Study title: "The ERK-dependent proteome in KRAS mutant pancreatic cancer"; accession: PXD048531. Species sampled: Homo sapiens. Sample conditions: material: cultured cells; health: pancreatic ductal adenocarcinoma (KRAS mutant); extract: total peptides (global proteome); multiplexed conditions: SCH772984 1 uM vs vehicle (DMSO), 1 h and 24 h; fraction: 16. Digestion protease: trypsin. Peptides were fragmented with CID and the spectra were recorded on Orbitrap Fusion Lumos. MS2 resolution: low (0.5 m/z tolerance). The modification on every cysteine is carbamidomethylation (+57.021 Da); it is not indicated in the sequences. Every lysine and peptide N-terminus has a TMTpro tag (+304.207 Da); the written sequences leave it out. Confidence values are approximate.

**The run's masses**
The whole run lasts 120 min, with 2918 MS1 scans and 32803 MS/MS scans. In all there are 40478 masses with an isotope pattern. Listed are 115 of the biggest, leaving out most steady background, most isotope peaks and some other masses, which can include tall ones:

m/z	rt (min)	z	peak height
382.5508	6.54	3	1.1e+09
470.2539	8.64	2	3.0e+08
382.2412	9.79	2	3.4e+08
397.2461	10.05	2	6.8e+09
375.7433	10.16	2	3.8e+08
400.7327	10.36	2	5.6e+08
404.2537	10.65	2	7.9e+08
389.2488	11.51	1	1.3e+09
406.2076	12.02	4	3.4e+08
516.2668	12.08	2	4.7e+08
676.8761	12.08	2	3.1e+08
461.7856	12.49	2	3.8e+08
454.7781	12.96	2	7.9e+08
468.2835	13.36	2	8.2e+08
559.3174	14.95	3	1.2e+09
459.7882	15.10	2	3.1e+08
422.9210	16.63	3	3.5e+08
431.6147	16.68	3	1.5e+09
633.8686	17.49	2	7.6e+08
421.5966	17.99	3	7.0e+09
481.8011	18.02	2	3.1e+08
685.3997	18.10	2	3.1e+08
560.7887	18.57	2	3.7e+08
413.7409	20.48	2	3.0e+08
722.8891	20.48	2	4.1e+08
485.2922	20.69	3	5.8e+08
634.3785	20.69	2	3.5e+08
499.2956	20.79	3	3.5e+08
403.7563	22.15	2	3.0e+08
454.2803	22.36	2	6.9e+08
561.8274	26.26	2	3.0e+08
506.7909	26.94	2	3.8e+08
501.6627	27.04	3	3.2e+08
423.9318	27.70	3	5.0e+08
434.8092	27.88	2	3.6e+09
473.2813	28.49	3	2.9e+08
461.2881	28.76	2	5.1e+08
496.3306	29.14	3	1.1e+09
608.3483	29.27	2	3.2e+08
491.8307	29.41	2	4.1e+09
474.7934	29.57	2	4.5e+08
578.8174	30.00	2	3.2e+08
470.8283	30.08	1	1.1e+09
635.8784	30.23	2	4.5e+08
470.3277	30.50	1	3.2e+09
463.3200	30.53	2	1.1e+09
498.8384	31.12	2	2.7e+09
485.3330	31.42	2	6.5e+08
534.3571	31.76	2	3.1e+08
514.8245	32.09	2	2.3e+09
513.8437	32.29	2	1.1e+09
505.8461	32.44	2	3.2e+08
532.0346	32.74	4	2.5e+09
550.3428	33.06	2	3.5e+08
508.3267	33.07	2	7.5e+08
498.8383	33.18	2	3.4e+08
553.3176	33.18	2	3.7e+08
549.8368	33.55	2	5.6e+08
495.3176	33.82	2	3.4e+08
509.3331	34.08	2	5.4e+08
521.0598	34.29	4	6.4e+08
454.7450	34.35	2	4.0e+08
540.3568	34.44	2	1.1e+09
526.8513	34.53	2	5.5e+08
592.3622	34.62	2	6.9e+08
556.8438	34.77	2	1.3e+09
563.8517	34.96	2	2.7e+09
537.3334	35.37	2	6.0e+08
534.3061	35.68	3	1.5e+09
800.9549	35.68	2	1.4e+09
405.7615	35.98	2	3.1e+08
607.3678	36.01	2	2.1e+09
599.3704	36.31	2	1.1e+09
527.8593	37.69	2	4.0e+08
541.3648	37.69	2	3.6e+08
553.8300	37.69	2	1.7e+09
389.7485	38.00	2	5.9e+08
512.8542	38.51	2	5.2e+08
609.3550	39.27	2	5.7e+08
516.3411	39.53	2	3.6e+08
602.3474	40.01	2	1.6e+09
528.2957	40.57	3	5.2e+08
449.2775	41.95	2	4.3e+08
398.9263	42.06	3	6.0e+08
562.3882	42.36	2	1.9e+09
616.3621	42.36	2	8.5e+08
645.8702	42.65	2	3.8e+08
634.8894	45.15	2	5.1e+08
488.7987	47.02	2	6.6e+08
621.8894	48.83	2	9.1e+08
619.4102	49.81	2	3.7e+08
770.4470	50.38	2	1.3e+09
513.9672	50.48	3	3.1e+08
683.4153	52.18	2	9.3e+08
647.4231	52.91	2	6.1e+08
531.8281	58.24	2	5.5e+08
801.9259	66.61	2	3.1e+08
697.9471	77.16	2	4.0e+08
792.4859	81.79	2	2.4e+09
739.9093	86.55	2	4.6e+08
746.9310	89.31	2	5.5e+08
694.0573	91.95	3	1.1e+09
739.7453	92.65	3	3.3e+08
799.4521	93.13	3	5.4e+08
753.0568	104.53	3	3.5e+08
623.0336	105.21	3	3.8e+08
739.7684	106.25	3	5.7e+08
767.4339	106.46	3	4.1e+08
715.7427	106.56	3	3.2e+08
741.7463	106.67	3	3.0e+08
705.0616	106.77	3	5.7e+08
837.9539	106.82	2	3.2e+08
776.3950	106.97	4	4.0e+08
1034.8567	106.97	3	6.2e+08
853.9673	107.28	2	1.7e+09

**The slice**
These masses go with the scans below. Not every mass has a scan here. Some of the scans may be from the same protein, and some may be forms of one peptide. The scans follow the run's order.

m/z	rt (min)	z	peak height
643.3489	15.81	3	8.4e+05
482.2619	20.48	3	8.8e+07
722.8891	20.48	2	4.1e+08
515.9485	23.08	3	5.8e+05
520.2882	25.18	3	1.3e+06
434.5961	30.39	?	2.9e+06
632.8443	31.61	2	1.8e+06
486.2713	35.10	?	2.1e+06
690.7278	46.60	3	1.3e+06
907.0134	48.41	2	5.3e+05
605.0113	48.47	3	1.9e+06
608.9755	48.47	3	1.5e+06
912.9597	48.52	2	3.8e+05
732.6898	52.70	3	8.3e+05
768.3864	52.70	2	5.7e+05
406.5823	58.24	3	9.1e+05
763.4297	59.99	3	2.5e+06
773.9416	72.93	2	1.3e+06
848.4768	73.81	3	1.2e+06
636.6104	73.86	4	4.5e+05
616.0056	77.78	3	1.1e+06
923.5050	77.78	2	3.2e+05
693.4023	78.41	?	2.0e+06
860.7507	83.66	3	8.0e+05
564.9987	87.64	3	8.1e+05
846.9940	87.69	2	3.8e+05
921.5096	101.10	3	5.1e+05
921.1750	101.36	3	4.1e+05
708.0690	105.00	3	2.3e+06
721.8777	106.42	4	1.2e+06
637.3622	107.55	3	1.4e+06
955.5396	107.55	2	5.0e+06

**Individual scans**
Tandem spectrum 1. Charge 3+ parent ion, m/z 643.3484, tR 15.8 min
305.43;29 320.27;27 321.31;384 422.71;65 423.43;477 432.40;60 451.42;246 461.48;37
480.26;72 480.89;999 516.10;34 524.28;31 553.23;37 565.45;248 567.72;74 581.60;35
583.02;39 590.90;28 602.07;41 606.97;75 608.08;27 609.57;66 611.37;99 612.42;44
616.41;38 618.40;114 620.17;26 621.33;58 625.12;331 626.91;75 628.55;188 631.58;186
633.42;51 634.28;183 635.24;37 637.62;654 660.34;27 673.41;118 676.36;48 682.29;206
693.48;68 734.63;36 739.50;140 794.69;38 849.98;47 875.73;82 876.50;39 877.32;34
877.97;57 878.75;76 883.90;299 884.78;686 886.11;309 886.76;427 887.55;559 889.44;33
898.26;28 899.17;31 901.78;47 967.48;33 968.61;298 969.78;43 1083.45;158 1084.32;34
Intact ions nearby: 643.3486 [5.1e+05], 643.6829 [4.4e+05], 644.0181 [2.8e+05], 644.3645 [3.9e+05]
Likeliest peptide: RPATDDSSTQNK
Chance of being right: 99%
What each peak is:
* 480.89 = b6^2
* 637.62 = precursor-18^3
* 423.43 = b5^2
* 968.61 = y6
* 565.45 = y2
* 451.42 = y1
* 682.29 = b10^2
* 1083.45 = y7
* 739.50 = b11^2
* 673.41 = b10-18^2
* 618.40 = b9^2
* 611.37 = b3-18
* 693.48 = y3
* 969.78 = y6 13C
* 794.69 = y4
* 461.48 = b1
* 734.63 = y11^2
* 1084.32 = y7 13C

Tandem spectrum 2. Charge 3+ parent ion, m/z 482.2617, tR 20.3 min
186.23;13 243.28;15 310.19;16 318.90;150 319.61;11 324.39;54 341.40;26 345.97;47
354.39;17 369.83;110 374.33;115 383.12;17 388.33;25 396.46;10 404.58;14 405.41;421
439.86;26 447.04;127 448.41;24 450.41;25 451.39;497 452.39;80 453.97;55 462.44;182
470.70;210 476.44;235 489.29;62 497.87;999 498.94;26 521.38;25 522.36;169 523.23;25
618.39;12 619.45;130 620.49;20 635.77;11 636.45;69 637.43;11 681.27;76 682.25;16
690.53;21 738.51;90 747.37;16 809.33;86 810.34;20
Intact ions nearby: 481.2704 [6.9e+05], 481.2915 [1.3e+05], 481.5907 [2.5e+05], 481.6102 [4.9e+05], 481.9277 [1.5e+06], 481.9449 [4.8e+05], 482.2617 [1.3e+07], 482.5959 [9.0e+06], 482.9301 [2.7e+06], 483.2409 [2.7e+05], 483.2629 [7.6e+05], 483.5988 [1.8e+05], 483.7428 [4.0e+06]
Likeliest peptide: DTCGANAK
Chance of being right: 99%
What each peak is:
* 497.87 = b7^2
* 451.39 = y1
* 405.41 = b5^2
* 476.44 = precursor-18^3
* 462.44 = b6^2
* 522.36 = y2
* 318.90 = y3^2
* 619.45 = y3-17
* 369.83 = b4^2
* 738.51 = b4
* 809.33 = b5
* 452.39 = y1 13C
* 681.27 = b3
* 636.45 = y3
* 521.38 = b2
* 523.23 = y2 13C
* 690.53 = y4-17
* 620.49 = y3-17 13C
* 810.34 = b5 13C
* 682.25 = b3 13C
* 637.43 = y3 13C

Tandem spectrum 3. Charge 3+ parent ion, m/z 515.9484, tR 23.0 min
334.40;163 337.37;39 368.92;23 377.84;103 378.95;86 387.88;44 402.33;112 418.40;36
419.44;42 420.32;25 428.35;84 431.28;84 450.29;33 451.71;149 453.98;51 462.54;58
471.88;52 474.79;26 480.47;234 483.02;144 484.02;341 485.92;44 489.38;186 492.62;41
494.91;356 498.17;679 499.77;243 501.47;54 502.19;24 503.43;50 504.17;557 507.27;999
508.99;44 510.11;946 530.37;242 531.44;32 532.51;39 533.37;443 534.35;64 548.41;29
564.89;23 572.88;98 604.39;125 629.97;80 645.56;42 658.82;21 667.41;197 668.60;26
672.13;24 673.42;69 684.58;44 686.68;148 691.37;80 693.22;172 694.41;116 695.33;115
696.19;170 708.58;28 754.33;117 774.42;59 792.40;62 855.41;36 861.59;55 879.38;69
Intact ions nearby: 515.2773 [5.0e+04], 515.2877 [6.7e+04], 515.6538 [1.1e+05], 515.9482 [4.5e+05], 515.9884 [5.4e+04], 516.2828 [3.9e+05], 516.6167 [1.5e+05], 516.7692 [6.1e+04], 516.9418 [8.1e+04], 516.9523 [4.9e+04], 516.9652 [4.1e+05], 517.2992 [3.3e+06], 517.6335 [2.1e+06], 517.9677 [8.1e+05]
Likeliest peptide: LDASTSHQNLR
Chance of being right: 99%
What each peak is:
* 507.27 = y9^2
* 510.11 = precursor-18^3
* 533.37 = b2
* 499.77 = b7-18^2
* 530.37 = y4
* 667.41 = y5
* 334.40 = y5^2
* 686.68 = b10^2
* 604.39 = b3
* 754.33 = y6
* 402.33 = y3
* 377.84 = y6^2
* 572.88 = b8^2
* 428.35 = y7^2
* 431.28 = b6-18^2
* 629.97 = b9^2
* 691.37 = b4
* 673.42 = b4-18
* 534.35 = b2 13C
* 792.40 = b5
* 471.88 = y8^2
* 508.99 = b7^2
* 855.41 = y7
* 418.40 = b1
* 531.44 = y4 13C
* 668.60 = y5 13C

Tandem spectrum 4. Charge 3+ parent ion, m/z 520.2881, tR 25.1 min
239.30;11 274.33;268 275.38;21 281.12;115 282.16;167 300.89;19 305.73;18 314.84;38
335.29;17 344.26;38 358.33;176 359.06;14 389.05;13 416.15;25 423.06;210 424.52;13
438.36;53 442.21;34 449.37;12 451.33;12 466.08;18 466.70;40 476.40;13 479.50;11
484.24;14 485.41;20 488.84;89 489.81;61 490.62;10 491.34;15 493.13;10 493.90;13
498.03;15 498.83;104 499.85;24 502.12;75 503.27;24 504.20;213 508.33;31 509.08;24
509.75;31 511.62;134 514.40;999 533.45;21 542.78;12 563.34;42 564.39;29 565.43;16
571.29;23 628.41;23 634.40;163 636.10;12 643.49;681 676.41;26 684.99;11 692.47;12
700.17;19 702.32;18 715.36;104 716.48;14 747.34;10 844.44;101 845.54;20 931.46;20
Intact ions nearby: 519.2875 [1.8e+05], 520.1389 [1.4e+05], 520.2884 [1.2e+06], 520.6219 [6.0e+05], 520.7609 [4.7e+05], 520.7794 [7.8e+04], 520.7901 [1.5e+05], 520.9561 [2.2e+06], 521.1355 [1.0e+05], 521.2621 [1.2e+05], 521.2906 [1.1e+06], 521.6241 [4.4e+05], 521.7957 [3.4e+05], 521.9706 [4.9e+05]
Likeliest peptide: VSHSPALSSDVR
Chance of being right: 99%
What each peak is:
* 514.40 = precursor-18^3
* 643.49 = b10^2
* 274.33 = y2
* 423.06 = y8^2
* 358.33 = b4^2
* 282.16 = y5^2
* 634.40 = b10-18^2
* 498.83 = b7^2
* 715.36 = b4
* 844.44 = y8
* 563.34 = y5
* 314.84 = b3^2
* 442.21 = b6^2
* 676.41 = y6
* 628.41 = b3
* 533.45 = b8-18^2
* 845.54 = y8 13C
* 716.48 = b4 13C

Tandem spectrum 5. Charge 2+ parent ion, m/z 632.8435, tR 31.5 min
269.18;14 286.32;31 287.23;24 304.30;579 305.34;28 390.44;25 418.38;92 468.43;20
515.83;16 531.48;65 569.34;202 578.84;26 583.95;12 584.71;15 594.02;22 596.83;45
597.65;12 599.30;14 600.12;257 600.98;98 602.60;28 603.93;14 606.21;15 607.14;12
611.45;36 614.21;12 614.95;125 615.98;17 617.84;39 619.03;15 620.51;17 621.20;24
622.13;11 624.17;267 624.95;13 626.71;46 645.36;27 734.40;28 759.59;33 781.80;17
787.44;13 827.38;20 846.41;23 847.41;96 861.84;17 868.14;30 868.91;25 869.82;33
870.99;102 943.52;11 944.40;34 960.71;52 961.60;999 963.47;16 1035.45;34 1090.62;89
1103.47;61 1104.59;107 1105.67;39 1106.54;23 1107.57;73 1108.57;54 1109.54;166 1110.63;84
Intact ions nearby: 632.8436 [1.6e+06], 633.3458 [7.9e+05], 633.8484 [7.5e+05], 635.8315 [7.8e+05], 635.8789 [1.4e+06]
Likeliest peptide: LLNNSDER
Chance of being right: 99%
What each peak is:
* 961.60 = b6
* 304.30 = y2
* 624.17 = precursor-18^2
* 847.41 = y7
* 418.38 = b1
* 1090.62 = b7
* 531.48 = b2
* 759.59 = b4
* 734.40 = y6
* 645.36 = b3
* 390.44 = a1

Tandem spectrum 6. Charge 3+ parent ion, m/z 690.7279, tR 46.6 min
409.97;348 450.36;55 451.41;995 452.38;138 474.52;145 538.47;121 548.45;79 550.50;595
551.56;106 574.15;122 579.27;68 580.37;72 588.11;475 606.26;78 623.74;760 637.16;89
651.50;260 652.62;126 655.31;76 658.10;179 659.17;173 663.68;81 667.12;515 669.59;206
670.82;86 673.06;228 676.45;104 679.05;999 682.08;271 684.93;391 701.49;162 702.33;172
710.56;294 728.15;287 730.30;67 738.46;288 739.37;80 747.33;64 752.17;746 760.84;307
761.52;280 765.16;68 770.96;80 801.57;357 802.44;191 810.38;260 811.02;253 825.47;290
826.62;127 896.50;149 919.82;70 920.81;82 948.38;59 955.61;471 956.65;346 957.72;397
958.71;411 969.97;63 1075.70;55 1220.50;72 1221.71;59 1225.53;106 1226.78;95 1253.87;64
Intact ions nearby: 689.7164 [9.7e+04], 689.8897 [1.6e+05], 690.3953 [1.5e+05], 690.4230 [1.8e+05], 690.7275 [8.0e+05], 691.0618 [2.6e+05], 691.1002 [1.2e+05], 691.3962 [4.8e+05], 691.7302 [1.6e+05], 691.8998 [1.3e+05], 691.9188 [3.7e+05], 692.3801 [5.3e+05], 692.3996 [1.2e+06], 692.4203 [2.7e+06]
Likeliest peptide: IREDEGAVASSTVK
Chance of being right: 99%
What each peak is:
* 451.41 = y1
* 623.74 = b9^2
* 752.17 = b12-18^2
* 550.50 = y2
* 667.12 = b10^2
* 588.11 = b8^2
* 801.57 = b13-18^2 or b4-17
* 409.97 = b4^2
* 760.84 = b12^2
* 710.56 = b11^2
* 825.47 = y5
* 738.46 = y4
* 810.38 = b13^2
* 651.50 = y3
* 658.10 = b10-18^2
* 701.49 = b11-18^2
* 896.50 = y6
* 474.52 = b5^2
* 452.38 = y1 13C
* 826.62 = y5 13C
* 652.62 = y3 13C
* 538.47 = b7^2
* 551.56 = y2 13C
* 739.37 = y4 13C
* 1075.70 = b7

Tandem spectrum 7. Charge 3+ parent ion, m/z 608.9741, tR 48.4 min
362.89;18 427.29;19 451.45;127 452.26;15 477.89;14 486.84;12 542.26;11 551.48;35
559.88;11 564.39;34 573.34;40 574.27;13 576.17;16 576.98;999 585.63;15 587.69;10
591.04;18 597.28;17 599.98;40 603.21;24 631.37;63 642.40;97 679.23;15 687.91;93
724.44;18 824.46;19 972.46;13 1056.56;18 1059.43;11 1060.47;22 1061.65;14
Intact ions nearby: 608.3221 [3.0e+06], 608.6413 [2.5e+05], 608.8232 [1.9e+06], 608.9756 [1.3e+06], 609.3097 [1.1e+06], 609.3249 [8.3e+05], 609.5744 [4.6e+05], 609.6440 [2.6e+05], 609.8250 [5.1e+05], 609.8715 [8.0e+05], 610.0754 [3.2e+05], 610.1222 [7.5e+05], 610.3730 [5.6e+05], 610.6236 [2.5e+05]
Likeliest peptide: YCNTEECLK
Chance of being right: 90%
What each peak is:
* 451.45 = y1
* 687.91 = b8^2
* 631.37 = b7^2
* 551.48 = b6^2
* 564.39 = y2
* 603.21 = precursor-18^3
* 452.26 = y1 13C

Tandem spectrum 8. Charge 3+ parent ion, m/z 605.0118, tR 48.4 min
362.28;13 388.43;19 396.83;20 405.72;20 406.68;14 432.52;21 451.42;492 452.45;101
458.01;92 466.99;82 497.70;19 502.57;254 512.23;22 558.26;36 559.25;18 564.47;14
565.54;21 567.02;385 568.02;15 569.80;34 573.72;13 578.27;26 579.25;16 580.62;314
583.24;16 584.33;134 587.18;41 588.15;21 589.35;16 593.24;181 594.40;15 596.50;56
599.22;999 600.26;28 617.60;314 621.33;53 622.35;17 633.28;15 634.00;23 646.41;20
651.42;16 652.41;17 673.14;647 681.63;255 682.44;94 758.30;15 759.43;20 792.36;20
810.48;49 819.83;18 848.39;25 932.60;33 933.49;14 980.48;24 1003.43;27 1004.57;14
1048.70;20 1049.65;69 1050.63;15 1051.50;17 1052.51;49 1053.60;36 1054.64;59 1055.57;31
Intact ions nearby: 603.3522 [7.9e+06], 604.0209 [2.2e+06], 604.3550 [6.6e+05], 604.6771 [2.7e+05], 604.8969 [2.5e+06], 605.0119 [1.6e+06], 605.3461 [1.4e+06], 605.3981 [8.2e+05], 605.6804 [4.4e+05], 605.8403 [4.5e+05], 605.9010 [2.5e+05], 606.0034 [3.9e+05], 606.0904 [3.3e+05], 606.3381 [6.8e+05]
Likeliest peptide: SASAPTLAETEK
Chance of being right: 99%
What each peak is:
* 599.22 = precursor-18^3
* 673.14 = b11-18^2
* 451.42 = y1
* 567.02 = b9^2
* 617.60 = b10^2
* 580.62 = y2
* 681.63 = y3
* 502.57 = b8^2
* 452.45 = y1 13C
* 682.44 = y3 13C
* 458.01 = b7-18^2
* 466.99 = b7^2
* 621.33 = b4
* 810.48 = y4
* 932.60 = b7
* 622.35 = b4 13C
* 933.49 = b7 13C

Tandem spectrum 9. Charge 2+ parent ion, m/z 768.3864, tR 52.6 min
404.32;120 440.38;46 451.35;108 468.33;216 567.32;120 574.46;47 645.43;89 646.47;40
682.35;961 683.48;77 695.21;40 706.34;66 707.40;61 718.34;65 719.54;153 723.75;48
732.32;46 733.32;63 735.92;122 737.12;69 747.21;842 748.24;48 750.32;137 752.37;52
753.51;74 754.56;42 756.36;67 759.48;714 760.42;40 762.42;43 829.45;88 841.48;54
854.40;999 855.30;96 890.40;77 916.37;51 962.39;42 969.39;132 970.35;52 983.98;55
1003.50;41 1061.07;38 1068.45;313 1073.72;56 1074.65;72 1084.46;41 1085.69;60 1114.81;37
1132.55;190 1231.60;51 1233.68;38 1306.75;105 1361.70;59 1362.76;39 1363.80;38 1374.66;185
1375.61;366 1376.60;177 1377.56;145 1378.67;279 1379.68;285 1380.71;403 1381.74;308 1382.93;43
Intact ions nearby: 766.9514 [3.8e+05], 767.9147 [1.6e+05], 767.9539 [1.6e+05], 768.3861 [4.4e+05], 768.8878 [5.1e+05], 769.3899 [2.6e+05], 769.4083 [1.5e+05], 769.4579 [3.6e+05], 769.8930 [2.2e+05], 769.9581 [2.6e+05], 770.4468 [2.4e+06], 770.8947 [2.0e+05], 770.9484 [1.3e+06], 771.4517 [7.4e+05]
Likeliest peptide: YVDFSSETQR
Chance of being right: 99%
What each peak is:
* 854.40 = y7
* 682.35 = b3
* 759.48 = precursor-18^2
* 1068.45 = y9
* 468.33 = b1
* 1132.55 = b7
* 969.39 = y8
* 567.32 = b2
* 404.32 = y3
* 855.30 = y7 13C
* 829.45 = b4
* 683.48 = b3 13C
* 1361.70 = b9
* 970.35 = y8 13C
* 916.37 = b5
* 440.38 = a1
* 1003.50 = b6
* 1362.76 = b9 13C
* 1233.68 = b8

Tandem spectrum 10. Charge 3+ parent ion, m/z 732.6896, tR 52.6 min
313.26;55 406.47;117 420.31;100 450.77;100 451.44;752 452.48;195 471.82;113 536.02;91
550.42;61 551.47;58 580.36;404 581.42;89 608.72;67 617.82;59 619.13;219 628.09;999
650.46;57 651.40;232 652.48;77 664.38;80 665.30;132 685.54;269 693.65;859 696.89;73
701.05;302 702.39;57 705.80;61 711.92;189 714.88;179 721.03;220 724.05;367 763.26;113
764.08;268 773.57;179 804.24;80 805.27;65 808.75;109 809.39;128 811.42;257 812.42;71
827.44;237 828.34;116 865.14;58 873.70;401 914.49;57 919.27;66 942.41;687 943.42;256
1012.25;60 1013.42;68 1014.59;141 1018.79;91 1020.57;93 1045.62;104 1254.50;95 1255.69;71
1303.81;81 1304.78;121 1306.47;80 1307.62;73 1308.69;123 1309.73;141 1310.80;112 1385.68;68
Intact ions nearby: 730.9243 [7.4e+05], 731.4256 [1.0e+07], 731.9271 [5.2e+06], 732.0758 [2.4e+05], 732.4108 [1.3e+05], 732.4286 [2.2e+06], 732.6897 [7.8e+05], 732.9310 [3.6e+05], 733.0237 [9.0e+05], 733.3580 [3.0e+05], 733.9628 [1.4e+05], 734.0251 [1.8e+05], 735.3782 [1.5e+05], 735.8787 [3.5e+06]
Likeliest peptide: SSNAYDPSQMCAEK
Chance of being right: 99%
What each peak is:
* 628.09 = y8^2 or b9^2
* 693.65 = b10^2
* 451.44 = y1
* 942.41 = b6 or y5
* 580.36 = y2
* 873.70 = b13^2
* 685.54 = y9^2
* 811.42 = y4
* 827.44 = b5
* 651.40 = y3
* 452.48 = y1 13C
* 773.57 = b11^2
* 406.47 = y4^2
* 828.34 = b5 13C
* 471.82 = y5^2 or b6^2
* 808.75 = b12^2
* 1254.50 = b9 or y8
* 536.02 = y6^2
* 581.42 = y2 13C
* 664.38 = b4
* 652.48 = y3 13C
* 812.42 = y4 13C
* 1385.68 = b10
* 914.49 = a6

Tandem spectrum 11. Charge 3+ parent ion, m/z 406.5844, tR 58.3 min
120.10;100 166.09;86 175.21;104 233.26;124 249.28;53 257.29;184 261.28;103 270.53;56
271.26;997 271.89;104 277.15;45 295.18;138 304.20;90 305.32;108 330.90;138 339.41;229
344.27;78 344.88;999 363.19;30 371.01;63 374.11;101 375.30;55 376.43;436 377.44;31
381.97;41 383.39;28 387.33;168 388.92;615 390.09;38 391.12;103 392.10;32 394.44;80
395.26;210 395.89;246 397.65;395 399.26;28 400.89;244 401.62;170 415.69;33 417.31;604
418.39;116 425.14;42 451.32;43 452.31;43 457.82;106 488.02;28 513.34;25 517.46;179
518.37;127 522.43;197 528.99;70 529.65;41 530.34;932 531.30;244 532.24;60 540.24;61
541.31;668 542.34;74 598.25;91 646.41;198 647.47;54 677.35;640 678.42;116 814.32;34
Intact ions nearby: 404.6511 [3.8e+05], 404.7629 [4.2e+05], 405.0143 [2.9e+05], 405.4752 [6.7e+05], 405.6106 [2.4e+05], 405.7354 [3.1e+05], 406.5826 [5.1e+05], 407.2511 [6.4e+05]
Likeliest peptide: VHFLLER
Chance of being right: 90%
What each peak is:
* 344.88 = b3^2
* 271.26 = b2^2
* 530.34 = y4
* 541.31 = b2
* 677.35 = y5
* 417.31 = y3
* 376.43 = a1
* 400.89 = precursor-18^3
* 531.30 = y4 13C
* 339.41 = y5^2
* 522.43 = b6^2
* 401.62 = b4^2
* 678.42 = y5 13C
* 418.39 = y3 13C
* 457.82 = b5^2
* 175.21 = y1
* 120.10 = immonium F
* 304.20 = y2
* 542.34 = b2 13C
* 814.32 = y6

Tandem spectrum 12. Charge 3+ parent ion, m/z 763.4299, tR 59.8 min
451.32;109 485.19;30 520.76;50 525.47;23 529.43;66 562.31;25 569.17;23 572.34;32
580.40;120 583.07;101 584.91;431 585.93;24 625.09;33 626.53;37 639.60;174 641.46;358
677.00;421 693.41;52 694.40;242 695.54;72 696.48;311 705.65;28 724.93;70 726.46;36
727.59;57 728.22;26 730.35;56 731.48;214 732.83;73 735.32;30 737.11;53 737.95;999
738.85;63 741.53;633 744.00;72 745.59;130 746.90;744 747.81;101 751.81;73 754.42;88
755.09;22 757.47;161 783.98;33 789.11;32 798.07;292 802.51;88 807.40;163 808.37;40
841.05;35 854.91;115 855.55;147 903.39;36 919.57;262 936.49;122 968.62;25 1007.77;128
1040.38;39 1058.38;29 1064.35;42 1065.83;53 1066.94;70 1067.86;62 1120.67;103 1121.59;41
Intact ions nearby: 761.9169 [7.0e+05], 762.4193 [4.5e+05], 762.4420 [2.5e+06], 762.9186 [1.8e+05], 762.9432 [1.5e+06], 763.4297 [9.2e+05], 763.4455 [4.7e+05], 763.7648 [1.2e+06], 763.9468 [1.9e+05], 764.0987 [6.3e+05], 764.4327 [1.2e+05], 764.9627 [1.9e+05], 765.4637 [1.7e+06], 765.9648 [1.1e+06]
Likeliest peptide: PAVTETHQLAELNEK
Chance of being right: 99%
What each peak is:
* 741.53 = b11^2
* 584.91 = b8^2
* 677.00 = b10^2
* 641.46 = b9^2
* 798.07 = b12^2
* 919.57 = b14^2 or y5-17
* 694.40 = y3
* 807.40 = y4
* 757.47 = precursor-18^3
* 936.49 = y5
* 580.40 = y2
* 854.91 = b13^2
* 451.32 = y1
* 1120.67 = y7
* 802.51 = b5
* 695.54 = y3 13C
* 744.00 = y10^2
* 693.41 = y9^2
* 520.76 = b7^2
* 1121.59 = y7 13C
* 572.34 = b3
* 562.31 = y2-18

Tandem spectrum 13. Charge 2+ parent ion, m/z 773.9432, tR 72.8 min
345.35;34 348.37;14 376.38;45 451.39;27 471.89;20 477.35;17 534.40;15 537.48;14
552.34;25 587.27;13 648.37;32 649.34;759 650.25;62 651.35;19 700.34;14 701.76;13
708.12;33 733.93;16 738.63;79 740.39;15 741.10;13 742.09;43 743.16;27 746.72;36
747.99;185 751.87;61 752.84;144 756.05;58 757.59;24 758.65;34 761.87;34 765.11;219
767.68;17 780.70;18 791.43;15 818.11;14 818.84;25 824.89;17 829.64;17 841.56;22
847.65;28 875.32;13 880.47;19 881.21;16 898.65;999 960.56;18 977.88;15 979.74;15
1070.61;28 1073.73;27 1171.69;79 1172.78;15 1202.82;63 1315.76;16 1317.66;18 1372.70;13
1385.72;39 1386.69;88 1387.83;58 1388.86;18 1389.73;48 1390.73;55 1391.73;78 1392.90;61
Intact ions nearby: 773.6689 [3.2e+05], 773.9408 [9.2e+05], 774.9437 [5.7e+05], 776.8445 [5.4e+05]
Likeliest peptide: ATGDPTLLELGR
Chance of being right: 99%
What each peak is:
* 898.65 = y8
* 649.34 = b4
* 765.11 = precursor-18^2
* 1171.69 = y11
* 1202.82 = b9
* 650.25 = b4 13C
* 376.38 = b1
* 345.35 = y3
* 847.65 = b6
* 1070.61 = y10
* 1073.73 = b8
* 1172.78 = y11 13C

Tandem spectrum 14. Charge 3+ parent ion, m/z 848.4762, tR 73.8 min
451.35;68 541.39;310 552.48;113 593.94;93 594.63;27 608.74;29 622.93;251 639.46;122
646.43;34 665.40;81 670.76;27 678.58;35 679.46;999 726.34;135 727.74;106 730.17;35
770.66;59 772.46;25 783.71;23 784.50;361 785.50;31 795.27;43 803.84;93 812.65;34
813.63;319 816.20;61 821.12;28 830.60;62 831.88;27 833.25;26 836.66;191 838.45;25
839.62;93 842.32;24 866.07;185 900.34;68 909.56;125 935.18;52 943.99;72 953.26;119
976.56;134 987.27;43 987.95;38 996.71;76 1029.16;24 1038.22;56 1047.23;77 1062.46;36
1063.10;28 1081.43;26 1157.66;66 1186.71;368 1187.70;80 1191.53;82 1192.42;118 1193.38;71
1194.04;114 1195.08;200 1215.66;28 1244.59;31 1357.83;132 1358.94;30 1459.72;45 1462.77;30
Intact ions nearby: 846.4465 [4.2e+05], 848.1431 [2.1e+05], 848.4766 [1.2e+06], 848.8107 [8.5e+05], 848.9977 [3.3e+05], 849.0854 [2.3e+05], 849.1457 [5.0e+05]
Likeliest peptide: DKNDYLPLYSSSTK
Chance of being right: 99%
What each peak is:
* 679.46 = b6^2
* 1186.71 = y8
* 784.50 = b8^2
* 813.63 = y5
* 541.39 = b4^2
* 622.93 = b5^2
* 866.07 = b9^2
* 726.34 = y4
* 976.56 = y6
* 1357.83 = b6
* 909.56 = b10^2
* 639.46 = y3
* 953.26 = b11^2
* 552.48 = y2
* 727.74 = b7^2
* 593.94 = y8^2
* 1187.70 = y8 13C
* 1047.23 = b13^2
* 996.71 = b12^2
* 451.35 = y1
* 1244.59 = b5
* 1358.94 = b6 13C
* 1462.77 = y10

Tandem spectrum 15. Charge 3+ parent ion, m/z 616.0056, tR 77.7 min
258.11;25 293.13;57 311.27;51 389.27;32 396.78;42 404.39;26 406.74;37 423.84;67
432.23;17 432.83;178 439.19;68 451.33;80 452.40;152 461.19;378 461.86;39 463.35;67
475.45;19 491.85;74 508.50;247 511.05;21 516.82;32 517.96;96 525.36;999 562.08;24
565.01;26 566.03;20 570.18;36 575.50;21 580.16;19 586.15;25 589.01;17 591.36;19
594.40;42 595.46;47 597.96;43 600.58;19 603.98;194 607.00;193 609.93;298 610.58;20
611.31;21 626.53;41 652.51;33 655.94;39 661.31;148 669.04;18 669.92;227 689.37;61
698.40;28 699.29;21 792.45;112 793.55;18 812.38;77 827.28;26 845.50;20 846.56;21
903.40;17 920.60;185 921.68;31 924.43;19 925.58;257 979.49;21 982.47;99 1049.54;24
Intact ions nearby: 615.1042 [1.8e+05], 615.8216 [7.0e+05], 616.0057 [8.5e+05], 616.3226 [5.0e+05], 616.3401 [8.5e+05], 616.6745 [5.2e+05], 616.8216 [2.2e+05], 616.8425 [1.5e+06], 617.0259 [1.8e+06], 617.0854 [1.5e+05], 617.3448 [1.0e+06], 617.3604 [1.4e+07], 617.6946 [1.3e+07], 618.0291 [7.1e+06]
Likeliest peptide: FSCIIGPN[+0.9840]GSGK
Chance of being right: 95%
What each peak is:
* 461.19 = y7^2
* 925.58 = b5
* 508.50 = y2
* 669.92 = b10^2
* 432.83 = y6^2
* 452.40 = b1
* 661.31 = b10-18^2 or b10-17^2
* 982.47 = b6
* 517.96 = y8^2
* 451.33 = y1
* 812.38 = b4
* 491.85 = b6^2
* 595.46 = y3
* 597.96 = b8^2
* 626.53 = b9^2
* 652.51 = y4

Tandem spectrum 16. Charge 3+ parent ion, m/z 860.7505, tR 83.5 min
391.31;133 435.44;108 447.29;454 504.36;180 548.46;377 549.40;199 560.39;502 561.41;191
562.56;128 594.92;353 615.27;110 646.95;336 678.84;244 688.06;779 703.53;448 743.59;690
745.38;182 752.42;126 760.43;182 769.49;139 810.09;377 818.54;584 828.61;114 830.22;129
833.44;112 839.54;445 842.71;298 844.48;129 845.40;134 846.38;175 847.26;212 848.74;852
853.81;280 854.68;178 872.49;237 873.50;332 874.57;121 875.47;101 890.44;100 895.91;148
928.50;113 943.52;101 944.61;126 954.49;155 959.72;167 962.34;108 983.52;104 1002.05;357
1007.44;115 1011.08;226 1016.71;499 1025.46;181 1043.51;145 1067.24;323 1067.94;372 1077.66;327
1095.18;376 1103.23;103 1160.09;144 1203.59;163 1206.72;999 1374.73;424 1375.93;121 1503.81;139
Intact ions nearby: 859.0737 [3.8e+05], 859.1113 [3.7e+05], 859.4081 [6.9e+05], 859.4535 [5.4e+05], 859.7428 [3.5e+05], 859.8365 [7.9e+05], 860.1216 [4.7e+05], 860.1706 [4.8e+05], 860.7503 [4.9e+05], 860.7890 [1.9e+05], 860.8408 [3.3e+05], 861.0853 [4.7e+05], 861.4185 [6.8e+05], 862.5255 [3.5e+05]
Likeliest peptide: FQSDSSSYPTVDSN[+0.9840]SLLGQSR
Chance of being right: 75%
What each peak is:
* 1206.72 = b8
* 688.06 = y13^2
* 743.59 = b11-18^2
* 560.39 = y5
* 447.29 = y4
* 1374.73 = y13
* 810.09 = b12^2
* 1067.94 = b17^2
* 1002.05 = b16-18^2
* 1077.66 = y10
* 1011.08 = b16^2
* 561.41 = y5 13C
* 760.43 = y7
* 1025.46 = b7-18
* 1203.59 = b20^2
* 954.49 = b15^2
* 1043.51 = b7
* 1160.09 = b19^2
* 1503.81 = b11
* 769.49 = y14^2
* 844.48 = b13-18^2
* 944.61 = y9-18
* 752.42 = b11^2
* 1375.93 = y13 13C
* 928.50 = a6

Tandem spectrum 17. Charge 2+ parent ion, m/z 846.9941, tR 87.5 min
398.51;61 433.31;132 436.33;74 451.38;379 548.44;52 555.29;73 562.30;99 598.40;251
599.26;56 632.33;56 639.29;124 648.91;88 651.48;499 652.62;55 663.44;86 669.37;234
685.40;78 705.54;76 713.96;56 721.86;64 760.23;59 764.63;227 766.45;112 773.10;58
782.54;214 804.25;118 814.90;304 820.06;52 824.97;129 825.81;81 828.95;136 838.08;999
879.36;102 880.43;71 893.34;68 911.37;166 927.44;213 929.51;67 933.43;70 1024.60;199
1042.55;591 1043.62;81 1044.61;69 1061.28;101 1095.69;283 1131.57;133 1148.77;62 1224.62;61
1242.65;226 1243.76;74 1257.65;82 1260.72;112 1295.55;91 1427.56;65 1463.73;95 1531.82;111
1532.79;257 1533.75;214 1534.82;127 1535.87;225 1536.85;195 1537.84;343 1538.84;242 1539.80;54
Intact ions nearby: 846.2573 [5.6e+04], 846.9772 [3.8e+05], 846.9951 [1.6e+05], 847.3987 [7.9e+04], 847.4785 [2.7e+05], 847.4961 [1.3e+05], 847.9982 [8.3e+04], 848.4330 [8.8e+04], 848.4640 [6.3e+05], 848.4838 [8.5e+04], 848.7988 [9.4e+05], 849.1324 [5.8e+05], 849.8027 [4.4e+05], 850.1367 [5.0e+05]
Likeliest peptide: QETTFLAFK
Chance of being right: 99%
What each peak is:
* 838.08 = precursor-18^2
* 651.48 = y3-18
* 451.38 = y1
* 1095.69 = b7
* 598.40 = y2
* 669.37 = y3
* 1242.65 = b8
* 782.54 = y4
* 1024.60 = b6
* 911.37 = b5
* 1131.57 = y7
* 433.31 = b1
* 1260.72 = y8
* 562.30 = b2
* 663.44 = b3
* 929.51 = y5
* 1224.62 = b8-18
* 599.26 = y2 13C
* 652.62 = y3-18 13C

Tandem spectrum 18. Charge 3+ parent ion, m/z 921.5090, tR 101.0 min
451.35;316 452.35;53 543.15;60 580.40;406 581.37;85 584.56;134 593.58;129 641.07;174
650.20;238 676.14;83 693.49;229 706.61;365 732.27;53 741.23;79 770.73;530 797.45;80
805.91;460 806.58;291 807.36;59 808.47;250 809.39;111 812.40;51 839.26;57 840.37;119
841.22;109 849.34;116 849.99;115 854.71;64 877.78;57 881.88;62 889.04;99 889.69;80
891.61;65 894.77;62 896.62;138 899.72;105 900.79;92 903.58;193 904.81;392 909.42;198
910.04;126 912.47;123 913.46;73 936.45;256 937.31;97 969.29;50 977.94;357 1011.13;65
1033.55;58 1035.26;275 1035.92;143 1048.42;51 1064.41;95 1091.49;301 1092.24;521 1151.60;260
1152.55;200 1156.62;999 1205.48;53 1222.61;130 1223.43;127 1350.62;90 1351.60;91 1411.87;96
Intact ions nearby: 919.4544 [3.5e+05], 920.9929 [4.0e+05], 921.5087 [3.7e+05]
Likeliest peptide: HWIASGQTLLQASQQDLEK selected as M+1
Chance of being right: 98%
What each peak is:
* 770.73 = b11^2
* 805.91 = b12^2
* 580.40 = y2
* 706.61 = b10^2
* 977.94 = b15^2
* 451.35 = y1
* 1091.49 = b17^2
* 1035.26 = b16^2
* 1151.60 = y7
* 936.45 = y5
* 808.47 = y4
* 650.20 = b9^2
* 693.49 = y3
* 1152.55 = y7 13C
* 903.58 = y13^2
* 641.07 = b9-18^2
* 1222.61 = y8
* 593.58 = b8^2
* 849.34 = b13^2
* 809.39 = y4 13C
* 937.31 = y5 13C
* 1411.87 = b10
* 1351.60 = y9 13C
* 1350.62 = y9
* 581.37 = y2 13C
* 676.14 = y9^2
* 1011.13 = y16^2
* 452.35 = y1 13C
* 732.27 = y10^2
* 812.40 = b4

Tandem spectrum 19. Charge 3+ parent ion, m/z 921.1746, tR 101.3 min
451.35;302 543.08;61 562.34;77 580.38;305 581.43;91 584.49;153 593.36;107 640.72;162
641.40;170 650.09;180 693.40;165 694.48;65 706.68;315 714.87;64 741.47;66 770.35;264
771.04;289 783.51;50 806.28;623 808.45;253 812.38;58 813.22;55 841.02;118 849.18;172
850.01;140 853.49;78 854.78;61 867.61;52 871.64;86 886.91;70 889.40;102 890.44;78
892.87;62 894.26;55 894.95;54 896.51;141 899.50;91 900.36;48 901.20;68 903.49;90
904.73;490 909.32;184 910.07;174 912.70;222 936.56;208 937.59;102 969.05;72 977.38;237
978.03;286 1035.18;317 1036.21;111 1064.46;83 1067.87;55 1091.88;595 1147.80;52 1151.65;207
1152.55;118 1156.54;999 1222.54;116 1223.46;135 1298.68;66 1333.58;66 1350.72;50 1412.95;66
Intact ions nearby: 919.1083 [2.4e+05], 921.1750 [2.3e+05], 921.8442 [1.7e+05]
Likeliest peptide: HWIASGQTLLQASQQDLEK
Chance of being right: 99%
What each peak is:
* 1156.54 = b18^2
* 806.28 = b12^2
* 1091.88 = b17^2
* 904.73 = b14-18^2
* 1035.18 = b16^2
* 706.68 = b10^2
* 580.38 = y2
* 451.35 = y1
* 770.35 = b11^2
* 808.45 = y4
* 977.38 = b15^2
* 936.56 = y5
* 1151.65 = y7
* 650.09 = b9^2
* 693.40 = y3
* 1152.55 = y7 13C
* 1222.54 = y8
* 593.36 = b8^2
* 937.59 = y5 13C
* 581.43 = y2 13C
* 899.50 = b5
* 903.49 = y13^2
* 1064.46 = y6
* 562.34 = y2-18
* 741.47 = b3
* 1298.68 = b9
* 694.48 = y3 13C
* 812.38 = b4
* 1067.87 = y17^2
* 1350.72 = y9
* 900.36 = b5 13C

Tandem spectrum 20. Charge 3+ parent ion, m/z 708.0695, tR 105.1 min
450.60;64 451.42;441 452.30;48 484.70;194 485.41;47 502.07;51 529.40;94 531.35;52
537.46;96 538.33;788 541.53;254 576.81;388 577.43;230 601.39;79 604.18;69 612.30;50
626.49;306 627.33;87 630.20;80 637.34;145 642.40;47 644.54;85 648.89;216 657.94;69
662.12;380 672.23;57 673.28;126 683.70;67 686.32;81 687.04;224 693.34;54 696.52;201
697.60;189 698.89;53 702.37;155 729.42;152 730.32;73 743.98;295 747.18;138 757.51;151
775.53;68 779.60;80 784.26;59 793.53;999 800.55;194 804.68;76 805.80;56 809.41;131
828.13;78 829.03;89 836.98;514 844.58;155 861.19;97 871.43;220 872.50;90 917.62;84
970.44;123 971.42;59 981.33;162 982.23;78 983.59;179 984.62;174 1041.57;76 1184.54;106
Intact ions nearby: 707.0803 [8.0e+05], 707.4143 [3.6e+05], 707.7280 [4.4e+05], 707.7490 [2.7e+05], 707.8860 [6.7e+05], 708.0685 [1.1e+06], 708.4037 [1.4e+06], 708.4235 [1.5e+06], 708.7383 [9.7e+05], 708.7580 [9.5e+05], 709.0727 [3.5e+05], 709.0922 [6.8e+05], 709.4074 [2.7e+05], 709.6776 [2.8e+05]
Likeliest peptide: AGPTAHELAVAAVDLLNR
Chance of being right: 99%
What each peak is:
* 576.81 = b9^2
* 662.12 = b11^2
* 626.49 = b10^2
* 541.53 = b8^2
* 871.43 = y8
* 484.70 = b7^2
* 800.55 = y7
* 729.42 = y6
* 747.18 = b13^2
* 970.44 = y9
* 861.19 = b15^2
* 872.50 = y8 13C
* 917.62 = b16^2
* 630.20 = y5
* 1041.57 = y10
* 804.68 = b14^2
* 730.32 = y6 13C
* 971.42 = y9 13C
* 612.30 = y5-18
* 642.40 = y12^2

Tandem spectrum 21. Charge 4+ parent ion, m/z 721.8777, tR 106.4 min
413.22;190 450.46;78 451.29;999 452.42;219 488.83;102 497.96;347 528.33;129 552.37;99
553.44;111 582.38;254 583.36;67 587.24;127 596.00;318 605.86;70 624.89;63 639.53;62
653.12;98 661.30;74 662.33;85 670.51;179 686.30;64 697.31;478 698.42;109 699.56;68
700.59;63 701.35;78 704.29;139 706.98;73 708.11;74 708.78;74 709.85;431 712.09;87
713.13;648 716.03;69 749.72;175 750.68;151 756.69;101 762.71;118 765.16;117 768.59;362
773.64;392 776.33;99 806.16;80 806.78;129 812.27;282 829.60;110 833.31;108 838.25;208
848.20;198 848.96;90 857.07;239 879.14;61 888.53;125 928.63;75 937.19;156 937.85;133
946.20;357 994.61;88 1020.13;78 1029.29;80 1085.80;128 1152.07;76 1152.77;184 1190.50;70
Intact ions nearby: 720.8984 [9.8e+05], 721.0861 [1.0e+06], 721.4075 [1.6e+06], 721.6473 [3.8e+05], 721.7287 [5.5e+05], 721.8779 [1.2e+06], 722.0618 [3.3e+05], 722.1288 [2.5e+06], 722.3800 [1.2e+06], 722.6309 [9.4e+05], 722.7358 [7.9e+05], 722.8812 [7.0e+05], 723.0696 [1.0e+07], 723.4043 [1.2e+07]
Likeliest peptide: EDLNGPFLNQLETDPSLDMK
Chance of being right: 99%
What each peak is:
* 451.29 = y1
* 697.31 = y3
* 773.64 = b11^2
* 946.20 = b14^2
* 497.96 = y6^2
* 596.00 = b8^2
* 582.38 = y2
* 452.42 = y1 13C
* 838.25 = b12^2
* 848.20 = y12^2
* 670.51 = y9^2
* 937.19 = b14-18^2
* 888.53 = b13^2
* 698.42 = y3 13C
* 833.31 = b5
* 776.33 = b4
* 994.61 = y6 or b15^2
* 662.33 = b3
* 1152.07 = b18^2
* 605.86 = y8^2
* 1190.50 = b8
* 583.36 = y2 13C

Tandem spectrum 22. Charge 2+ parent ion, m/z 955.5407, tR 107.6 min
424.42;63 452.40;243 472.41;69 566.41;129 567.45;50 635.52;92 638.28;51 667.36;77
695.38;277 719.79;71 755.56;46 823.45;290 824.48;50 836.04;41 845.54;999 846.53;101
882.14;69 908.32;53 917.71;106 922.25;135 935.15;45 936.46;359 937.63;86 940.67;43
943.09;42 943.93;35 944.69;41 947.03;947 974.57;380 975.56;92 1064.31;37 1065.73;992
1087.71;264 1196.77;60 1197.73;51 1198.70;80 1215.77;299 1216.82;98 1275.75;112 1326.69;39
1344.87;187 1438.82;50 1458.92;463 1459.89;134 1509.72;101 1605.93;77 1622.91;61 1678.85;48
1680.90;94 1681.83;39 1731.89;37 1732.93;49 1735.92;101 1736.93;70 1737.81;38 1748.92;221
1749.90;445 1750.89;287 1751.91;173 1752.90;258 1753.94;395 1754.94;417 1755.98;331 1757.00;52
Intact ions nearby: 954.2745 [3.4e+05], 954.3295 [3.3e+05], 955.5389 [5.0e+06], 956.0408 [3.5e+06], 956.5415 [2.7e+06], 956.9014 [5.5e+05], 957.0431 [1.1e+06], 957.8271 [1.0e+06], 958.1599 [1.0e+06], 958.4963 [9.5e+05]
Likeliest peptide: FNEQIEPIYALLR
Chance of being right: 99%
What each peak is:
* 845.54 = y7
* 1065.73 = b6
* 947.03 = precursor-18^2
* 1458.92 = y12
* 974.57 = y8
* 936.46 = b5
* 1215.77 = y10
* 823.45 = b4
* 695.38 = b3
* 1087.71 = y9
* 452.40 = b1
* 1344.87 = y11
* 1459.89 = y12 13C
* 566.41 = b2
* 1275.75 = b8
* 846.53 = y7 13C
* 1735.92 = b12
* 1509.72 = b10
* 1216.82 = y10 13C
* 635.52 = y5
* 975.56 = y8 13C
* 937.63 = b5 13C
* 1198.70 = y10-17
* 1605.93 = b11-17
* 667.36 = a3
* 1736.93 = b12 13C
* 472.41 = y4
* 424.42 = a1
* 1622.91 = b11
* 1438.82 = b9
* 824.48 = b4 13C
* 567.45 = b2 13C
* 1326.69 = y11-18

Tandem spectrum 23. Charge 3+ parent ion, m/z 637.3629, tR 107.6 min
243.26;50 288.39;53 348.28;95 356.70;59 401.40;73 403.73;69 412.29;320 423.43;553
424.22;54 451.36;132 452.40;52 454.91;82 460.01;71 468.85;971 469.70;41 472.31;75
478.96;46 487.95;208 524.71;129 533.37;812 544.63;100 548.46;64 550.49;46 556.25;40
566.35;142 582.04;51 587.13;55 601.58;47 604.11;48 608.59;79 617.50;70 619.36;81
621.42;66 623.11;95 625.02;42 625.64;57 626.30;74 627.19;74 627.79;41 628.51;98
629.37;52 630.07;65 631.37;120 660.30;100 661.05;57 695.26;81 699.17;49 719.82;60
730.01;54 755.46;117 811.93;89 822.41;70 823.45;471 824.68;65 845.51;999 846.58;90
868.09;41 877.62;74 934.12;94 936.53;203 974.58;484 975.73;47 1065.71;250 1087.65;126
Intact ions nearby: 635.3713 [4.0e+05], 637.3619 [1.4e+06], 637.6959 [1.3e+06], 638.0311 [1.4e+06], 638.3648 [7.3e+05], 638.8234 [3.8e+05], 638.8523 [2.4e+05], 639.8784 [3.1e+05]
The same neutral mass as scan 22, in a different charge state and at about the same time. The peaks in common include scan 22's b3, b4, b5, b6, y4, y7, y8 and y9.
Likeliest peptide: FNEQIEPIYALLR
Chance of being right: 99%
What each peak is:
* 845.51 = y7
* 468.85 = b5^2
* 533.37 = b6^2
* 423.43 = y7^2
* 974.58 = y8
* 823.45 = b4
* 412.29 = b4^2
* 1065.71 = b6
* 487.95 = y8^2
* 936.53 = b5
* 566.35 = b2
* 1087.65 = y9
* 631.37 = precursor-18^3
* 755.46 = b10^2
* 544.63 = y9^2
* 348.28 = b3^2
* 846.58 = y7 13C
* 811.93 = b11^2
* 695.26 = b3
* 608.59 = y10^2
* 472.31 = y4
* 401.40 = y3
* 730.01 = y12^2
* 975.73 = y8 13C

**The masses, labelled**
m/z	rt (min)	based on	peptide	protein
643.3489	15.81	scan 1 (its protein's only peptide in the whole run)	RPATDDSSTQNK	CDKN1B (rests on one peptide)
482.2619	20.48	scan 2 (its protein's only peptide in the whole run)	DTCGANAK	BANF1 (rests on one peptide)
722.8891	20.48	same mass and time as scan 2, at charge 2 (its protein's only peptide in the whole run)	DTCGANAK	BANF1 (rests on one peptide)
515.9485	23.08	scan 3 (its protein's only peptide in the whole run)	LDASTSHQNLR	FSD1 (rests on one peptide)
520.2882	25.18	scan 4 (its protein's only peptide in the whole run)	VSHSPALSSDVR	ARID2 (rests on one peptide)
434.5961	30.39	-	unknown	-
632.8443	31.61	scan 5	LLNNSDER	ARID4B
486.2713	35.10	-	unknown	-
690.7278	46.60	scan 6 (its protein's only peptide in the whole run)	IREDEGAVASSTVK	CXXC1 (rests on one peptide)
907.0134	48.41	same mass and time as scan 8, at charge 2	SASAPTLAETEK	a variant or close relative of PPFIBP1
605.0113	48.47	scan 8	SASAPTLAETEK	a variant or close relative of PPFIBP1
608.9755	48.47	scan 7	YCNTEECLK	ARID4B
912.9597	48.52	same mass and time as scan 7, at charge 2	YCNTEECLK	ARID4B
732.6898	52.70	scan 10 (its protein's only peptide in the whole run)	SSNAYDPSQMCAEK	BAZ1A (rests on one peptide)
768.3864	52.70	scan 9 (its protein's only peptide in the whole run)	YVDFSSETQR	RNPC3 (rests on one peptide)
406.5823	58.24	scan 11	VHFLLER	TGFBRAP1
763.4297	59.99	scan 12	PAVTETHQLAELNEK	SRRM2
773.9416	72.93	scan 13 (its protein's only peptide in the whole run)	ATGDPTLLELGR	EDEM2 (rests on one peptide)
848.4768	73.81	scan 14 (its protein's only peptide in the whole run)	DKNDYLPLYSSSTK	ZNF148 (rests on one peptide)
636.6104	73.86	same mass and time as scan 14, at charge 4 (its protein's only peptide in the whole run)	DKNDYLPLYSSSTK	ZNF148 (rests on one peptide)
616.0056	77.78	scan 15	FSCIIGPN[+0.9840]GSGK	SMC4
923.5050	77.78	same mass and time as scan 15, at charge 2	FSCIIGPN[+0.9840]GSGK	SMC4
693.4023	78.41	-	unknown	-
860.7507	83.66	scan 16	FQSDSSSYPTVDSN[+0.9840]SLLGQSR (uncertain)	SRRM2, if the peptide is right
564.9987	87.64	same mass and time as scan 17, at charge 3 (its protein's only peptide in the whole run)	QETTFLAFK	INTS12 (rests on one peptide)
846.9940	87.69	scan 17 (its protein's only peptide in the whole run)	QETTFLAFK	INTS12 (rests on one peptide)
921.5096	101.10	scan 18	HWIASGQTLLQASQQDLEK selected as M+1	PPFIBP1
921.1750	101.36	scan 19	HWIASGQTLLQASQQDLEK	PPFIBP1
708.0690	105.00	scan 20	AGPTAHELAVAAVDLLNR	TGFBRAP1
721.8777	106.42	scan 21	EDLNGPFLNQLETDPSLDMK	SRRM2
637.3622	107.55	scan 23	FNEQIEPIYALLR	GTF2E1
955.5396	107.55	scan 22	FNEQIEPIYALLR	GTF2E1

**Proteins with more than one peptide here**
- Scans 5 and 7: 2 peptides of AT-rich interactive domain-containing protein 4B (ARID4B, Q4LE39). These scans cover residues 827-835 and 908-915 of its 1312 residues.
- Scans 8, 18 and 19: 2 peptides of Liprin-beta-1 (PPFIBP1, Q86W92) or of its close relatives.
- Scans 11 and 20: 2 peptides of Transforming growth factor-beta receptor-associated protein 1 (TGFBRAP1, Q8WUH2). These scans cover residues 653-659 and 726-743 of its 860 residues.
- Scans 12 and 21: 2 peptides of Serine/arginine repetitive matrix protein 2 (SRRM2, Q9UQ35). These scans cover residues 116-130 and 1353-1372 of its 2752 residues. Scan 16 may belong here too.